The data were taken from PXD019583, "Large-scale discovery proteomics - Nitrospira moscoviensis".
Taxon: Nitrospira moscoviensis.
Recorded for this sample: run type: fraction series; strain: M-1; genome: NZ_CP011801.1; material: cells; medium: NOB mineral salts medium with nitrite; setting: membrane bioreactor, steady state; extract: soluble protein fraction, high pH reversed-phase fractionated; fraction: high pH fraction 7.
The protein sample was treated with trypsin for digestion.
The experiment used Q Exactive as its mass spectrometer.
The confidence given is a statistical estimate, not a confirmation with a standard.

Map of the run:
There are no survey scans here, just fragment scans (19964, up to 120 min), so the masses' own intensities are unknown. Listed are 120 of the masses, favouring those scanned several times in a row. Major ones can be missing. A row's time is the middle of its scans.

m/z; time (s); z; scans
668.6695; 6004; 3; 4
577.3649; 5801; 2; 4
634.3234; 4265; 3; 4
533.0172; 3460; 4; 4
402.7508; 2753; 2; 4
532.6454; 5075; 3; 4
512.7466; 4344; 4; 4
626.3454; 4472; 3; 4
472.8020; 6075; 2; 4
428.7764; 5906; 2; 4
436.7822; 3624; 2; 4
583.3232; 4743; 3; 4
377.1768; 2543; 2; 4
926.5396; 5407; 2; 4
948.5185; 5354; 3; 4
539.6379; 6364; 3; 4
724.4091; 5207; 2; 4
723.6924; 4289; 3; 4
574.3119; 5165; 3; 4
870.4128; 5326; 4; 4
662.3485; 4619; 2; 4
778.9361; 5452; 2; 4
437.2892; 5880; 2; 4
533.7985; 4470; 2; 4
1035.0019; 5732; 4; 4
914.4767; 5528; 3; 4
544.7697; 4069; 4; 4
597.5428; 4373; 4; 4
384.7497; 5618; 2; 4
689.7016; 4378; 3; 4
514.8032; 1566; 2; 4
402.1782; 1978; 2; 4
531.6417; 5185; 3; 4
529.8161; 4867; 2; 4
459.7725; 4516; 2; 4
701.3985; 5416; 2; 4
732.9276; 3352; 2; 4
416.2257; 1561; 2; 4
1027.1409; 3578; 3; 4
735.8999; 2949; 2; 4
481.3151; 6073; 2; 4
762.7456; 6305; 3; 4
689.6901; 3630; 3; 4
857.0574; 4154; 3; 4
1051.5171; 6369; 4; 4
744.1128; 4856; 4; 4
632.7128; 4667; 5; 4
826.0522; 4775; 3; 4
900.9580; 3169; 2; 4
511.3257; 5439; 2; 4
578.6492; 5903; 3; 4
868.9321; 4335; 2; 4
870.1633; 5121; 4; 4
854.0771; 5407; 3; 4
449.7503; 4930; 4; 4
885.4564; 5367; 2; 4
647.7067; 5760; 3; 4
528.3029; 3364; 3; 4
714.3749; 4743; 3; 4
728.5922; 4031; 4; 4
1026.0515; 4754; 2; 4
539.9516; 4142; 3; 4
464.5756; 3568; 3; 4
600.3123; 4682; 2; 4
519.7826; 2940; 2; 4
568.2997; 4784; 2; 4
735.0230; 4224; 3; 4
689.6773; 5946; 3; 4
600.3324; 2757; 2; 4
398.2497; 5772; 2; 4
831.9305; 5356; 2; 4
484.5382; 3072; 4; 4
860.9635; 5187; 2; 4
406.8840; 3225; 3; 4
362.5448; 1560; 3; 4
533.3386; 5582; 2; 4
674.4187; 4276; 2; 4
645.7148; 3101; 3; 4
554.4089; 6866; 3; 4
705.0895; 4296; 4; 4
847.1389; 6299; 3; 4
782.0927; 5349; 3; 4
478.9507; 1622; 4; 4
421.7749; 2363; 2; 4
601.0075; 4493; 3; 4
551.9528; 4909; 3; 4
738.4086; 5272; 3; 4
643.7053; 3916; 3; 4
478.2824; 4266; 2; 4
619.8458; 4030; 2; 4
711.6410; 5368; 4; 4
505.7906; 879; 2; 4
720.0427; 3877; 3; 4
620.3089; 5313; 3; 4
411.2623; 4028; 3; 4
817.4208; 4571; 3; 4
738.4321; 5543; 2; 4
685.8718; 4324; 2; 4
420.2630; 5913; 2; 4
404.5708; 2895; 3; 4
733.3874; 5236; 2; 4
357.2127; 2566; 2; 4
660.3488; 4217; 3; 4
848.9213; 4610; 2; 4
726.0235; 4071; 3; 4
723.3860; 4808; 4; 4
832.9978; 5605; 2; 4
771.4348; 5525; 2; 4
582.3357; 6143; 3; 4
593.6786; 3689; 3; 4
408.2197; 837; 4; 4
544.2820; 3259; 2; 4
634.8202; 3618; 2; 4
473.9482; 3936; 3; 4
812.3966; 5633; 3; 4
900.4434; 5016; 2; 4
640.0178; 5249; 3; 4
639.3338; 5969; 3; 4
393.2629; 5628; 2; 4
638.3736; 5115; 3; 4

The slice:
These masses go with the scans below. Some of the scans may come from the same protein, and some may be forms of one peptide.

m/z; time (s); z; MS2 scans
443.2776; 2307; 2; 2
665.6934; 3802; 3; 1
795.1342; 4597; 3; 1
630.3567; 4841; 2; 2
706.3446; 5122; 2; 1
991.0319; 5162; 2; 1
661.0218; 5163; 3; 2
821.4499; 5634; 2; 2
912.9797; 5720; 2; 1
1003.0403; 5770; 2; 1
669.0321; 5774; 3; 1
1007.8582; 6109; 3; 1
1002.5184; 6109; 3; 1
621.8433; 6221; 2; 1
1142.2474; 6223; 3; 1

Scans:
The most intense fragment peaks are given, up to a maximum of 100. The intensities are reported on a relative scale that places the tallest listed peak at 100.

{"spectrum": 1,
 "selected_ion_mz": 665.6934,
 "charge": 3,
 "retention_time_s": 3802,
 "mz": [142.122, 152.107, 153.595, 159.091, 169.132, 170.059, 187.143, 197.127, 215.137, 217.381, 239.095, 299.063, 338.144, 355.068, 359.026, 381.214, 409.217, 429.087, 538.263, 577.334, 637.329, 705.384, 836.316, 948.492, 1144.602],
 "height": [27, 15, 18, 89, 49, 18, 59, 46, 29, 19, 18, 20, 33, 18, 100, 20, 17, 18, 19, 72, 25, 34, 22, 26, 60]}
Best hit: ITTVAEHVPVGWGAPVYAK (confidence 90%)
Source protein: Chorismate synthase (aroC, A0A0K2GA01)
Fragment ions:
y3+	381.21
y5+	577.33
y7+	705.38
y9+	948.49
y11+	1144.60
b2+	215.14
b2-H2O+	197.13
a2+	187.14
int. AEH	338.14
imm W	159.09

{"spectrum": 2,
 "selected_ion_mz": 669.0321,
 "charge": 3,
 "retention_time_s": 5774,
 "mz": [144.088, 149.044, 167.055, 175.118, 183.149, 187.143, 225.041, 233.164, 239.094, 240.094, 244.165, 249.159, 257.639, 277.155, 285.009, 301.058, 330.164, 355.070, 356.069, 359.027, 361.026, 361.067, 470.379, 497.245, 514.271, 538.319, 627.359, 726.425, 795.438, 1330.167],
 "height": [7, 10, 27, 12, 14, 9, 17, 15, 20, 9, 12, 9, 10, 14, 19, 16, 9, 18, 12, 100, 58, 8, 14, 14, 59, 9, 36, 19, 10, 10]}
Best hit: IYGGPLTTTIDFVLPNQR (confidence 90%)
Source protein: Rieske iron-sulfur protein (NITMOv2_4519, A0A0K2GIW0)
Fragment ions:
y1+	175.12
y4+	514.27
y4++	257.64
y5+	627.36
y6+	726.43
b2+	277.16
y4-NH3+	497.25
a2+	249.16
int. TID	330.16

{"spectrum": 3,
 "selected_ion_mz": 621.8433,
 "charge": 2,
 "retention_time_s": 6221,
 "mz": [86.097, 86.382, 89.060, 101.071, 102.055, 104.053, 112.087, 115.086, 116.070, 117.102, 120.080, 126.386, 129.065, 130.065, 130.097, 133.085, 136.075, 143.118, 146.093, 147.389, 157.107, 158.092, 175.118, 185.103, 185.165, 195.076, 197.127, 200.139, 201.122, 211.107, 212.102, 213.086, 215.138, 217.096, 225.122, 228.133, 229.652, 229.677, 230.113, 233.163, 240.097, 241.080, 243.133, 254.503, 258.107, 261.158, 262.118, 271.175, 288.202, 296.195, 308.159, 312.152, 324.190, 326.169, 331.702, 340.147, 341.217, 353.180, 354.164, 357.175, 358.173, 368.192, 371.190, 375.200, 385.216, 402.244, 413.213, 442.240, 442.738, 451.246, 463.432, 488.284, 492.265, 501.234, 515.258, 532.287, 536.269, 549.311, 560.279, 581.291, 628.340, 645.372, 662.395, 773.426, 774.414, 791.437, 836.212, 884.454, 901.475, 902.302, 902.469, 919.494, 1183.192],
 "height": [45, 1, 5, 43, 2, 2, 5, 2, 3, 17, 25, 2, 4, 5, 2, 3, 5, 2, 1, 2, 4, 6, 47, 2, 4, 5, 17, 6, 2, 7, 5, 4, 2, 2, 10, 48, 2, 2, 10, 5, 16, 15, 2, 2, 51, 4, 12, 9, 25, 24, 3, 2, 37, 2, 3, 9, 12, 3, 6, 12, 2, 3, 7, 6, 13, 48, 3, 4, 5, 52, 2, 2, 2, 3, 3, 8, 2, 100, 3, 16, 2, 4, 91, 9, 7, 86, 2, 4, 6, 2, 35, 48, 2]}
Best hit: (pyro)-QLVQELFNLR (confidence 99%)
Source protein: Large ribosomal subunit protein uL29 (rpmC, A0A0K2GAK8)
Fragment ions:
y1+	175.12
y2+	288.20
y3+	402.24
y4+	549.31
y5+	662.40
y5++	331.70
y6+	791.44
y7+	919.49
b2+	225.12
b3+	324.19
b5+	581.29
y1-H2O+	157.11
y1-NH3+	158.09
y2-NH3+	271.18
y3-NH3+	385.22
y4-NH3+	532.29
y5-NH3+	645.37
y6-H2O+	773.43
y6-NH3+	774.41
y7-NH3+	902.47
y7-H2O++	451.25
a2+	197.13
a3+	296.20
int. VQ-CO	200.14
int. EL-CO	215.14
int. VQ	228.13
int. QE-CO	230.11
int. LF-CO	233.16
int. QE-H2O	240.10
int. EL	243.13
int. QE	258.11
int. LF	261.16
int. FN	262.12
int. LVQ	341.22
int. QEL-H2O	353.18
int. VQE	357.18
int. QEL	371.19
int. LFN	375.20
int. LFNL	488.28
imm L/I	86.10
imm Q	101.07
imm E	102.06
imm R-NH3	112.09
imm F	120.08

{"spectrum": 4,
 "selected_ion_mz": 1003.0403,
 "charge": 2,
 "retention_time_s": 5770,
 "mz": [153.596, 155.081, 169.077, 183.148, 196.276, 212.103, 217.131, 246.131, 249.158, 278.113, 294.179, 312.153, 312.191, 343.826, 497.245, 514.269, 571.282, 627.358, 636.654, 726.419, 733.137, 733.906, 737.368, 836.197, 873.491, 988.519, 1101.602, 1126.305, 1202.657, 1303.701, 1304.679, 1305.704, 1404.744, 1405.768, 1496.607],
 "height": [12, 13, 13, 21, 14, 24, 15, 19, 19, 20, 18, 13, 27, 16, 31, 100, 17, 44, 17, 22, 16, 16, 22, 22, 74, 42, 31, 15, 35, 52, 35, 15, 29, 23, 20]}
The same neutral mass as scan 2, at another charge and at about the same time. The peaks in common include that scan's y4+, y5+ and y6+.
Best hit: IYGGPLTTTIDFVLPNQR (confidence 99%)
Source protein: Rieske iron-sulfur protein (NITMOv2_4519, A0A0K2GIW0)
Fragment ions:
y4+	514.27
y5+	627.36
y6+	726.42
y7+	873.49
y8+	988.52
y9+	1101.60
y10+	1202.66
y11+	1303.70
y12+	1404.74
y4-NH3+	497.25
a2+	249.16
int. GP	155.08
int. PN	212.10
int. YGG	278.11
int. PLT-H2O	294.18
int. PLT	312.19

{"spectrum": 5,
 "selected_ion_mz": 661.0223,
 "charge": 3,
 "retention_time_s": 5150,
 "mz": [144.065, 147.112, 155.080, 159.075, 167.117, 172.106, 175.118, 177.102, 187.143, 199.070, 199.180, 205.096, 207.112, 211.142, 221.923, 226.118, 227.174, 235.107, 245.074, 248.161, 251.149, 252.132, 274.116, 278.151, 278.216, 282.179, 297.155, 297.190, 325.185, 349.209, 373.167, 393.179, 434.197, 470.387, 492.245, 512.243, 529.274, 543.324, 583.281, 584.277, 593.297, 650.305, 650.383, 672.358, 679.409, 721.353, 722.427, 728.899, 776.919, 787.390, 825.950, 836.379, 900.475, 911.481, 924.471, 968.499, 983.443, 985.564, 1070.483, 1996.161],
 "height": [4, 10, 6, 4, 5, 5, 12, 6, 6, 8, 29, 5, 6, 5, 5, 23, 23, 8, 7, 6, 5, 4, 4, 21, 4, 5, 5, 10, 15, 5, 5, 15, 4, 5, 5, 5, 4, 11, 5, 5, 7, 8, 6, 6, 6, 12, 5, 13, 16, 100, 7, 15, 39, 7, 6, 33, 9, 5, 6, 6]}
Best hit: RISSVEDLIGGGFSTLTTK (confidence 99%)
Source protein: Putative Nitrite oxidoreductase, membrane subunit (NITMOv2_3617, A0A0K2GGP7)
Fragment ions:
y1+	147.11
y2+	248.16
y3+	349.21
y6+	650.38
y9+	911.48
y10+	968.50
b5+	543.32
b6+	672.36
b7+	787.39
b8+	900.48
Likely interfering peptide: LLAPGAVGFSSFDAGTVDMK (3+), giving b2+ 227.17, y2+ 278.15, y3+ 393.18, y4+ 492.25, y5+ 593.30, b8+ 679.41, y7+ 721.35, y8+ 836.38, y9+ 983.44, y10+ 1070.48

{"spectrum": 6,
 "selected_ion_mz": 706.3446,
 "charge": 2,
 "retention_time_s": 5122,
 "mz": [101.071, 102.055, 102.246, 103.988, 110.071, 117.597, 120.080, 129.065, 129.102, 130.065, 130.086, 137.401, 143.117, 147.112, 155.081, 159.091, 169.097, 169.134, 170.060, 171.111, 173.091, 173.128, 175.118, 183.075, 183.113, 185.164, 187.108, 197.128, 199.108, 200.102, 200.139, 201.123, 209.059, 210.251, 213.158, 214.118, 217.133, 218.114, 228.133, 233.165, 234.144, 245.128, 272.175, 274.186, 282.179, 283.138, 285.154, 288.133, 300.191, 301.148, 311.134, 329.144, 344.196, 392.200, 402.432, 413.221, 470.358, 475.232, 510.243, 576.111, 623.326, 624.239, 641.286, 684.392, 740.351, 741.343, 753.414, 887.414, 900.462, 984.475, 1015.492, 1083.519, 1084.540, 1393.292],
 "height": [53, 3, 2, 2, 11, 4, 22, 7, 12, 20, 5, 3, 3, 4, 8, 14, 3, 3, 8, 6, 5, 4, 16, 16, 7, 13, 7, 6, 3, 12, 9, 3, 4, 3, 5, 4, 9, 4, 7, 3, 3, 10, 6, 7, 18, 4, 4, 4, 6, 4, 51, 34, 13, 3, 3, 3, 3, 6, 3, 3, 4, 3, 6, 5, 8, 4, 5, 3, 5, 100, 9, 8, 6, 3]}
Best hit: EAQVPFVMMGFR (confidence 99%)
Source protein: Putative Zn-dependent peptidase, M16 family (NITMOv2_4176, A0A0K2GHZ8)
Fragment ions:
y1+	175.12
y4+	510.24
y5+	641.29
y6+	740.35
y7+	887.41
y8+	984.48
b3+	329.14
b2-H2O+	183.08
b3-H2O+	311.13
a1+	102.06
a2+	173.09
a3+	301.15
int. VP-CO	169.13
int. VP	197.13
int. AQ	200.10
int. QV-CO	200.14
int. PF-CO	217.13
int. QV	228.13
int. PF	245.13
int. VPF	344.20
int. PFVM	475.23
imm Q	101.07
imm F	120.08

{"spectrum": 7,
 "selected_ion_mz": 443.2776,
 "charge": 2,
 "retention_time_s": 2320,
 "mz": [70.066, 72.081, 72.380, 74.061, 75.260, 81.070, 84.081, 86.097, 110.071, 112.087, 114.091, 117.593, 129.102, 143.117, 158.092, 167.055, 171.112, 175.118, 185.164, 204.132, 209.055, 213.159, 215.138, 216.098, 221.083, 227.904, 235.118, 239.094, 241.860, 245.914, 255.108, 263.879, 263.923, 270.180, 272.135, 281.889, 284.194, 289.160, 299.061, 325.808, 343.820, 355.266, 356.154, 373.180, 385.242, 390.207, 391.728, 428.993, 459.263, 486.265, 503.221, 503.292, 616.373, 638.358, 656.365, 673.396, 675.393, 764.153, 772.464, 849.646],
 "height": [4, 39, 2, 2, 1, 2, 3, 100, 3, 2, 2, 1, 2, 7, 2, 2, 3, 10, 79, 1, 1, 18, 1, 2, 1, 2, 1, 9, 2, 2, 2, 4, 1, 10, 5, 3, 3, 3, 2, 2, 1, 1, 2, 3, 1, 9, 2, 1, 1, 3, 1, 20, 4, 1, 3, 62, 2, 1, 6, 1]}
Best hit: LVGILTNR (confidence 99%)
Source protein: Inosine-5'-monophosphate dehydrogenase (guaB, A0A0K2G9X3)
Fragment ions:
y1+	175.12
y2+	289.16
y3+	390.21
y4+	503.29
y5+	616.37
y6+	673.40
y7+	772.46
b2+	213.16
b3+	270.18
y1-NH3+	158.09
y2-NH3+	272.14
y3-NH3+	373.18
y4-NH3+	486.27
y6-NH3+	656.37
a2+	185.16
int. GI-CO	143.12
int. GI	171.11
int. LT	215.14
int. TN	216.10
int. GIL	284.19
int. GILT	385.24
imm V	72.08
imm T	74.06
imm L/I	86.10
imm R-NH3	112.09

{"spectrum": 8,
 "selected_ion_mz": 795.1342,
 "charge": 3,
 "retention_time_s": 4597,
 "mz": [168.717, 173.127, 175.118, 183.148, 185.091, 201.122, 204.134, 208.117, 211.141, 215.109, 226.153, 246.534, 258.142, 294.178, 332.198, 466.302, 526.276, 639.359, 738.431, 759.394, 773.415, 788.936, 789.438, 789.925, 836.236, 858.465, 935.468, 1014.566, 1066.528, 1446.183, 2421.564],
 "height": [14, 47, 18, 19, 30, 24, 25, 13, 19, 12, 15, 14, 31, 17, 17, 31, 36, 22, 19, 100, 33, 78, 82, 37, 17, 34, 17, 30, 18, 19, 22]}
Best hit: TVGILIPLPPKPAEALPTAATQGK (confidence 90%)
Source protein: Putative Zn-dependent peptidase, M16 family (NITMOv2_4176, A0A0K2GHZ8)
Fragment ions:
y2+	204.13
y3+	332.20
y8+	773.42
y16++	788.94
b2+	201.12
b3+	258.14
y4-H2O++	208.12
b5-H2O+	466.30
a2+	173.13
y16++ isotope	789.44
Likely interfering peptide: AFHAVIVTNEVGMGVVPETSLGR (3+), giving y1+ 175.12, b5+ 526.28, b6+ 639.36, b7+ 738.43, y7+ 759.39, y8+ 858.47

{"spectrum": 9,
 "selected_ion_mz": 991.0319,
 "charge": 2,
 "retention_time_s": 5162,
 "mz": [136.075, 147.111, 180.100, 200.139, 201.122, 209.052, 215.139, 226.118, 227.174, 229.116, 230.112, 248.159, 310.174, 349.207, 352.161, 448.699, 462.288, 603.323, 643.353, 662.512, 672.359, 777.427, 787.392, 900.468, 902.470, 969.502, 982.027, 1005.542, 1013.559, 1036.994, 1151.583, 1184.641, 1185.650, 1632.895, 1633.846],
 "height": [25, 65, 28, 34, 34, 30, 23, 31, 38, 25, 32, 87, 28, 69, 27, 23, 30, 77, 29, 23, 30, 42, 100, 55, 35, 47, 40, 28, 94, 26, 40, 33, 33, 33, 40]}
Same neutral mass as scan 5, in a different charge state and at about the same time. Shared peaks include that scan's b6+, b7+, b8+, y1+, y2+ and y3+.
Best hit: RISSVEDLIGGGFSTLTTK (confidence 99%)
Source protein: Putative Nitrite oxidoreductase, membrane subunit (NITMOv2_3617, A0A0K2GGP7)
Fragment ions:
y1+	147.11
y2+	248.16
y3+	349.21
y4+	462.29
b6+	672.36
b7+	787.39
b8+	900.47
b9+	1013.56
b12+	1184.64
parent-H2O++	982.03
int. IS	201.12
int. TL	215.14
int. LI	227.17
int. VE	229.12
b12+ isotope	1185.65

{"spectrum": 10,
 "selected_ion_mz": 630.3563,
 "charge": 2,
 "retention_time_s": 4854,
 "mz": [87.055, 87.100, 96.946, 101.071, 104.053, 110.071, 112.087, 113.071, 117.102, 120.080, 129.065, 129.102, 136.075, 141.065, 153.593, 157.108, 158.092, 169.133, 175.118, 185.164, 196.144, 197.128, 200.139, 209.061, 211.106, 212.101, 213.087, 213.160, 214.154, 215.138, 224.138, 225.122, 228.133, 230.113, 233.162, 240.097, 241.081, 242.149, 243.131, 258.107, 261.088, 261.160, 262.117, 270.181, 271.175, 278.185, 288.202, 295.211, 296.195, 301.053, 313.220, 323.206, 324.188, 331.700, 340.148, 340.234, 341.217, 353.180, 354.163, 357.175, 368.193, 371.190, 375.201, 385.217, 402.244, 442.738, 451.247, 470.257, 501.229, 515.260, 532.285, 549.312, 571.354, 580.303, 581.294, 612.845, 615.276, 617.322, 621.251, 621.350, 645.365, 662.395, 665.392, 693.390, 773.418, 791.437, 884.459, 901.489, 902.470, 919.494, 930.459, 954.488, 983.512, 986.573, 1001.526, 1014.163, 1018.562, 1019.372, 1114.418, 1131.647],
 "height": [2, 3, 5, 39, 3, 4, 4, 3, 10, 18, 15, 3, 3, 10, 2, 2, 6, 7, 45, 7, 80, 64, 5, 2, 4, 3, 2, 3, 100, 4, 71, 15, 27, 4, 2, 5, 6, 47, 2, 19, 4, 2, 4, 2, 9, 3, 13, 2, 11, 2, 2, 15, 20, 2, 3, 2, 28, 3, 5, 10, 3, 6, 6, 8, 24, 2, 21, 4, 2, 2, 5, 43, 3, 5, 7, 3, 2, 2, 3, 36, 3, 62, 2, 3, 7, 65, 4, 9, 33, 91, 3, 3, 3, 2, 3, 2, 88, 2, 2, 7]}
Relative to scan 3, the neutral mass is about 17.03 Da heavier. Shared peaks include that scan's y1+, y2+, y3+, y4+, y5+, y5++, y6+ and y7+. Moved by the same mass: scan 3's b2+ to 242.15, b3+ to 341.22.
Best hit: QLVQELFNLR (confidence 99%)
Source protein: Large ribosomal subunit protein uL29 (rpmC, A0A0K2GAK8)
Fragment ions:
y1+	175.12
y2+	288.20
y3+	402.24
y4+	549.31
y5+	662.40
y5++	331.70
y6+	791.44
y7+	919.49
y8+	1018.56
y9+	1131.65
b2+	242.15
b3+	341.22
y1-H2O+	157.11
y1-NH3+	158.09
y2-NH3+	271.18
y3-NH3+	385.22
y4-NH3+	532.29
y5-NH3+	645.37
y7-H2O+	901.49
y7-NH3+	902.47
y7-H2O++	451.25
b2-H2O+	224.14
b2-NH3+	225.12
b3-H2O+	323.21
b3-NH3+	324.19
b5-H2O+	580.30
b5-NH3+	581.29
b6-H2O+	693.39
a1+	101.07
a2+	214.15
a3+	313.22
parent-H2O++	621.35
int. LV-CO	185.16
int. VQ-CO	200.14
int. LV	213.16
int. EL-CO	215.14
int. VQ	228.13
int. QE-CO	230.11
int. LF-CO	233.16
int. QE-H2O	240.10
int. EL	243.13
int. QE	258.11
int. LF	261.16
int. FN	262.12
int. QEL-H2O	353.18
int. VQE	357.18
int. QEL	371.19
int. LFN	375.20
int. LVQE	470.26
imm N	87.06
imm R-NH3	112.09
imm F	120.08

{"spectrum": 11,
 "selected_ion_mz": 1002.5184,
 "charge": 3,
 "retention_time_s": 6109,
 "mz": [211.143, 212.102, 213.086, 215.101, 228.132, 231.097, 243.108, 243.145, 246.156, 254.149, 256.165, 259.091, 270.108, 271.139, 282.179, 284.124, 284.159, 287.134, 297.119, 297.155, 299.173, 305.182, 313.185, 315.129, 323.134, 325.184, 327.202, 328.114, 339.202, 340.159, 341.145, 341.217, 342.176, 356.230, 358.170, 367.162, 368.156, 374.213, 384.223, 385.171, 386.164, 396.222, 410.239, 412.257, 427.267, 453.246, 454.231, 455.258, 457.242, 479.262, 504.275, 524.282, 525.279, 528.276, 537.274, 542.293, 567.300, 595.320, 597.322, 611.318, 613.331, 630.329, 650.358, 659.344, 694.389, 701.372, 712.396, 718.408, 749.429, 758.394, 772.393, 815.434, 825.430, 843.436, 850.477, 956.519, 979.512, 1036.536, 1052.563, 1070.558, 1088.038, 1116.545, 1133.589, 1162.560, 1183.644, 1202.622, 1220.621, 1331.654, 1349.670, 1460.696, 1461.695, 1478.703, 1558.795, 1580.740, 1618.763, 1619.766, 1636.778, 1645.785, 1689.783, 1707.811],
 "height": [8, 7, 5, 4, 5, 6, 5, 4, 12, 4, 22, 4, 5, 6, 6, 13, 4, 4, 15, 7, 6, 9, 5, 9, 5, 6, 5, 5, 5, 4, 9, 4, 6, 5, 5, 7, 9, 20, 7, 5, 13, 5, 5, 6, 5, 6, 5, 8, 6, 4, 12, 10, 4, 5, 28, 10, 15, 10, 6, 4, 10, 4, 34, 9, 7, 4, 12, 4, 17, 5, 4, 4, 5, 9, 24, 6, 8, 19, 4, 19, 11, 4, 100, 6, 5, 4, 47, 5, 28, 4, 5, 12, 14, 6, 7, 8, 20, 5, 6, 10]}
Best hit: ALAAGASAVMLGGLLAGTEESPGETVLYQAR with an M+2 precursor (confidence 99%)
Source protein: Inosine-5'-monophosphate dehydrogenase (guaB, A0A0K2G9X3)
Fragment ions:
y2+	246.16
y3+	374.21
y4+	537.27
y5+	650.36
y6+	749.43
y7+	850.48
y8+	979.51
y9+	1036.54
y10+	1133.59
y10++	567.30
y11+	1220.62
y12+	1349.67
y13+	1478.70
y15+	1636.78
y16+	1707.81
b3+	256.17
b4+	327.20
b5+	384.22
b6+	455.26
b7+	542.29
b8+	613.33
b9+	712.40
b10+	843.44
b11+	956.52
b13+	1070.56
b14+	1183.64
y11-H2O+	1202.62
y12-H2O+	1331.65
y13-H2O+	1460.70
y13-NH3+	1461.70
y15-H2O+	1618.76
y15-NH3+	1619.77
y16-H2O+	1689.78
b7-H2O+	524.28
b8-H2O+	595.32
b9-H2O+	694.39
b10-H2O+	825.43
b13-H2O+	1052.56
a5+	356.23
a6+	427.27
int. TE-H2O	213.09
int. LGG	228.13
int. TE	231.10
int. EE	259.09
int. AAGA	271.14
int. PGE	284.12
int. AGAS	287.13
int. LAAG	313.19
int. LGGL	341.22
int. PGET	385.17
int. PGETVL	597.32

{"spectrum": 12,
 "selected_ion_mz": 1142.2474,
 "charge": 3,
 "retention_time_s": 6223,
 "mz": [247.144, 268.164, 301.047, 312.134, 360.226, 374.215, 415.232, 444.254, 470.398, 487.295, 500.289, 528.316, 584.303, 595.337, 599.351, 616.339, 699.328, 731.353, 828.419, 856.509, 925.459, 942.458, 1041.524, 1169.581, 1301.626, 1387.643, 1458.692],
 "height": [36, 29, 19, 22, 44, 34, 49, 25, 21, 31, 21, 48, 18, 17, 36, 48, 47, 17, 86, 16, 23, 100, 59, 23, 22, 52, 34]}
Best hit: VFLASVPGALSASDPLAQELASMQVNPDELAQR (confidence 90%)
Source protein: Haemolysin-type calcium binding-related domain-containing protein (NITMOv2_1155, A0A0K2G9D8)
Fragment ions:
y3+	374.22
y4+	487.30
y5+	616.34
y6+	731.35
y7+	828.42
y8+	942.46
y9+	1041.52
y10+	1169.58
y12+	1387.64
y13+	1458.69
b2+	247.14
b3+	360.23
b5-H2O+	500.29
b6-H2O+	599.35

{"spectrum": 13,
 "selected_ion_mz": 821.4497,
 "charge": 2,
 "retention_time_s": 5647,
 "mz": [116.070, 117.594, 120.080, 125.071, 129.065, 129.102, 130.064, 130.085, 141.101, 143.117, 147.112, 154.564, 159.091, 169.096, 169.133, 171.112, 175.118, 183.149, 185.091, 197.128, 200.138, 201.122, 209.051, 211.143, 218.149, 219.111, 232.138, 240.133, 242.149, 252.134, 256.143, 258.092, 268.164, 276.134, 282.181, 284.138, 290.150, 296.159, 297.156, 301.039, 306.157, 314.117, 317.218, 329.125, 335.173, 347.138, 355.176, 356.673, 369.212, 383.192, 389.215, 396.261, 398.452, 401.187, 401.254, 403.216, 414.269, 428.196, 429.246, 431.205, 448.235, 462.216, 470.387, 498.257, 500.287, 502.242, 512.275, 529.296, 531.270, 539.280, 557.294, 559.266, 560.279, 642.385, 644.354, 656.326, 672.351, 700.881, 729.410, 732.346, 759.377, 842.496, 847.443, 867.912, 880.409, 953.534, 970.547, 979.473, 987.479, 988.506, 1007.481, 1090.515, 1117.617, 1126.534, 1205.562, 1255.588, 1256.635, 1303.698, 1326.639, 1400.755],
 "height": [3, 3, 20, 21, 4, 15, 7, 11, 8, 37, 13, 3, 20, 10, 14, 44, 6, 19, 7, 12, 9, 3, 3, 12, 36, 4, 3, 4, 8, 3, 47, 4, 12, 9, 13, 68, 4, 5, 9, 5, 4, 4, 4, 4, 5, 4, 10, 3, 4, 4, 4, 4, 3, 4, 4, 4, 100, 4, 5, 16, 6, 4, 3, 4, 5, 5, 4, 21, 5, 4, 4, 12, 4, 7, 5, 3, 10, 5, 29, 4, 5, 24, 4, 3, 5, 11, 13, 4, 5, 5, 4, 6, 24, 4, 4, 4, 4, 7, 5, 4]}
Best hit: AVAPWFQLSIDPVAK (confidence 99%)
Source protein: Putative Nitrite oxidoreductase, membrane subunit (NITMOv2_3617, A0A0K2GGP7)
Fragment ions:
y1+	147.11
y2+	218.15
y3+	317.22
y4+	414.27
y5+	529.30
y6+	642.39
y7+	729.41
y8+	842.50
y9+	970.55
y10+	1117.62
y11+	1303.70
y12+	1400.76
y12++	700.88
b2+	171.11
b3+	242.15
b6+	672.35
y1-H2O+	129.10
y1-NH3+	130.09
y2-H2O+	200.14
y2-NH3+	201.12
y4-H2O+	396.26
y5-NH3+	512.28
y9-NH3+	953.53
a2+	143.12
a6+	644.35
int. AP-CO	141.10
int. AP	169.10
int. PV-CO	169.13
int. PV	197.13
int. PW-CO	256.14
int. VAP	268.16
int. FQ	276.13
int. PW	284.14
int. APW	355.18
int. DPVA	383.19
int. FQL	389.22
int. PWF	431.21
int. APWF	502.24
int. PWFQ	559.27
int. PWFQLS	759.38
imm F	120.08
imm W	159.09

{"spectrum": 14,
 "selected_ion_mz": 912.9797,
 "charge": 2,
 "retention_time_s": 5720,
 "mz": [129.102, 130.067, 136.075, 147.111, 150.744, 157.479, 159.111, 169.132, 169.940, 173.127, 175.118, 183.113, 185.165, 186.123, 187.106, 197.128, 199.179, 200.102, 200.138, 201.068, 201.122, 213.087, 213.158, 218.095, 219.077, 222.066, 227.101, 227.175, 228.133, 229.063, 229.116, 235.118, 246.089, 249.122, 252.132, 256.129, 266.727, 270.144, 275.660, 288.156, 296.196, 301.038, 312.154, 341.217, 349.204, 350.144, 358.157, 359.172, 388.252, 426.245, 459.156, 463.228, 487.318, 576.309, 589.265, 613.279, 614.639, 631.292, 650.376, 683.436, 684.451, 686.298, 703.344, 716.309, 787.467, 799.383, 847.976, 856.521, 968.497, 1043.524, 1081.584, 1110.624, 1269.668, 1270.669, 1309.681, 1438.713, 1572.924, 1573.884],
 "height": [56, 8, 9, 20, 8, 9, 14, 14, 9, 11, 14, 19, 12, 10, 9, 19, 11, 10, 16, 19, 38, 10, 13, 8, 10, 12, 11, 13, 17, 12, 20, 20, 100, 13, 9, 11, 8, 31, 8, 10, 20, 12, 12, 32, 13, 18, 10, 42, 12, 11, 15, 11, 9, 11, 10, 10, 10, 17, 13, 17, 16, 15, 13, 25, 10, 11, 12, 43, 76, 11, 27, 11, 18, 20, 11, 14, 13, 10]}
Relative to scan 5, the neutral mass is about 156.10 Da lighter. Shared peaks include that scan's y1+, y3+, y6+ and y10+. Shifted by that mass: that scan's b7+ to 631.29 (b6+ here).
Best hit: ISSVEDLIGGGFSTLTTK (confidence 99%)
Source protein: Putative Nitrite oxidoreductase, membrane subunit (NITMOv2_3617, A0A0K2GGP7)
Fragment ions:
y1+	147.11
y3+	349.20
y6+	650.38
y10+	968.50
y11+	1081.58
y13+	1309.68
y14+	1438.71
b2+	201.12
b3+	288.16
b6+	631.29
y1-H2O+	129.10
b2-H2O+	183.11
b3-H2O+	270.14
b6-H2O+	613.28
a2+	173.13
int. IGG	228.13
int. LIGG	341.22
int. EDL	358.16

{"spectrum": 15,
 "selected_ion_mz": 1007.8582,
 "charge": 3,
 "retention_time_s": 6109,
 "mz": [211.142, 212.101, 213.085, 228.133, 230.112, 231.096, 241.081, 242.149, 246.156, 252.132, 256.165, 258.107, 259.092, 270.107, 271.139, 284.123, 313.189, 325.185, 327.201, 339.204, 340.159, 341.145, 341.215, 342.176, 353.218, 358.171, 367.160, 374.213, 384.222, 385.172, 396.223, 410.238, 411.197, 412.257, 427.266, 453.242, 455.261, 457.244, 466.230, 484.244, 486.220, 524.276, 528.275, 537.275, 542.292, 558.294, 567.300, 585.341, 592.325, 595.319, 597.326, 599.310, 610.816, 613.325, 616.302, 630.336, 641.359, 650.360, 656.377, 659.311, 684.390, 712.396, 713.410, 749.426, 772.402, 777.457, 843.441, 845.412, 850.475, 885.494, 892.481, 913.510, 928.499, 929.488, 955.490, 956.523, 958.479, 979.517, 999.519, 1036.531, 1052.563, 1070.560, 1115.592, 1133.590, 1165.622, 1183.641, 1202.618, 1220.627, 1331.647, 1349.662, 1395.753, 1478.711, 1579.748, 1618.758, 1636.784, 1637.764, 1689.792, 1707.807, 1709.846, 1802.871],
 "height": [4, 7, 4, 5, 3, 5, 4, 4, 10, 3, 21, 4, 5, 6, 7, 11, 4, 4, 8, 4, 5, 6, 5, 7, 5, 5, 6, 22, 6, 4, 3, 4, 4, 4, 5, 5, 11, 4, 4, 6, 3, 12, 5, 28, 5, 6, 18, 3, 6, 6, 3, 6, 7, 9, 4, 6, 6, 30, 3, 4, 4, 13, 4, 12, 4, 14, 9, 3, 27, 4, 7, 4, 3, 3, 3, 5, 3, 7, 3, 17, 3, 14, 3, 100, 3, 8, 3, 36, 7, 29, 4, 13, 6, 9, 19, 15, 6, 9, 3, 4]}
Best hit: ALAAGASAVM(ox)LGGLLAGTEESPGETVLYQAR with an M+2 precursor (confidence 90%)
Source protein: Inosine-5'-monophosphate dehydrogenase (guaB, A0A0K2G9X3)
Fragment ions:
y2+	246.16
y3+	374.21
y4+	537.28
y5+	650.36
y6+	749.43
y7+	850.48
y8+	979.52
y9+	1036.53
y10+	1133.59
y10++	567.30
y11+	1220.63
y11++	610.82
y12+	1349.66
y13+	1478.71
y14+	1579.75
y15+	1636.78
y16+	1707.81
b3+	256.17
b4+	327.20
b5+	384.22
b6+	455.26
b7+	542.29
b8+	613.33
b9+	712.40
y10-H2O+	1115.59
y10-H2O++	558.29
y11-H2O+	1202.62
y12-H2O+	1331.65
y15-H2O+	1618.76
y16-H2O+	1689.79
y16-H2O++	845.41
y17-H2O+	1802.87
y18-H2O++	958.48
b7-H2O+	524.28
b8-H2O+	595.32
a6+	427.27
int. ASA-H2O	212.10
int. TE-H2O	213.09
int. LGG	228.13
int. ASA	230.11
int. TE	231.10
int. EE-H2O	241.08
int. LAG	242.15
int. EE	259.09
int. AAGA	271.14
int. PGE	284.12
int. LGGL	341.22
int. PGET	385.17
int. PGETVL	597.33

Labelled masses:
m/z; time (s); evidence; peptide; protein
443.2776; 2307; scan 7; LVGILTNR; guaB
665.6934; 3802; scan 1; ITTVAEHVPVGWGAPVYAK; aroC
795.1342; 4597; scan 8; TVGILIPLPPKPAEALPTAATQGK; Putative Zn-dependent peptidase, M16 family (A0A0K2GHZ8)
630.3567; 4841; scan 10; QLVQELFNLR; rpmC
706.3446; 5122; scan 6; EAQVPFVMMGFR; Putative Zn-dependent peptidase, M16 family (A0A0K2GHZ8)
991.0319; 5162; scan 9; RISSVEDLIGGGFSTLTTK; Putative Nitrite oxidoreductase, membrane subunit (A0A0K2GGP7)
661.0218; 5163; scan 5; RISSVEDLIGGGFSTLTTK; Putative Nitrite oxidoreductase, membrane subunit (A0A0K2GGP7)
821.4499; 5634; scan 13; AVAPWFQLSIDPVAK; Putative Nitrite oxidoreductase, membrane subunit (A0A0K2GGP7)
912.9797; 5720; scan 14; ISSVEDLIGGGFSTLTTK; Putative Nitrite oxidoreductase, membrane subunit (A0A0K2GGP7)
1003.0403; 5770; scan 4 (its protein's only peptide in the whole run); IYGGPLTTTIDFVLPNQR; Rieske iron-sulfur protein (A0A0K2GIW0) (rests on one peptide)
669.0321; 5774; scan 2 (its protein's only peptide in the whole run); IYGGPLTTTIDFVLPNQR; Rieske iron-sulfur protein (A0A0K2GIW0) (rests on one peptide)
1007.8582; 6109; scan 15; ALAAGASAVM(ox)LGGLLAGTEESPGETVLYQAR with an M+2 precursor; guaB
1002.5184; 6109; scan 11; ALAAGASAVMLGGLLAGTEESPGETVLYQAR with an M+2 precursor; guaB
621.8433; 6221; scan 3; (pyro)-QLVQELFNLR; rpmC
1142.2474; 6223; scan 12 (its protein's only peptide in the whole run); VFLASVPGALSASDPLAQELASMQVNPDELAQR; Haemolysin-type calcium binding-related domain-containing protein (A0A0K2G9D8) (rests on one peptide)

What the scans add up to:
- Scans 5, 9, 13 and 14: 3 peptides of Putative Nitrite oxidoreductase, membrane subunit (NITMOv2_3617, A0A0K2GGP7). These scans cover residues 183-201 and 262-276 of its 277 residues.
- Scans 6 and 8: 2 peptides of Putative Zn-dependent peptidase, M16 family (NITMOv2_4176, A0A0K2GHZ8). These scans cover residues 266-277 and 435-458 of its 459 residues.
- Scans 7, 11 and 15: 2 peptides of Inosine-5'-monophosphate dehydrogenase (guaB, A0A0K2G9X3). These scans cover residues 130-137 and 349-379 of its 488 residues.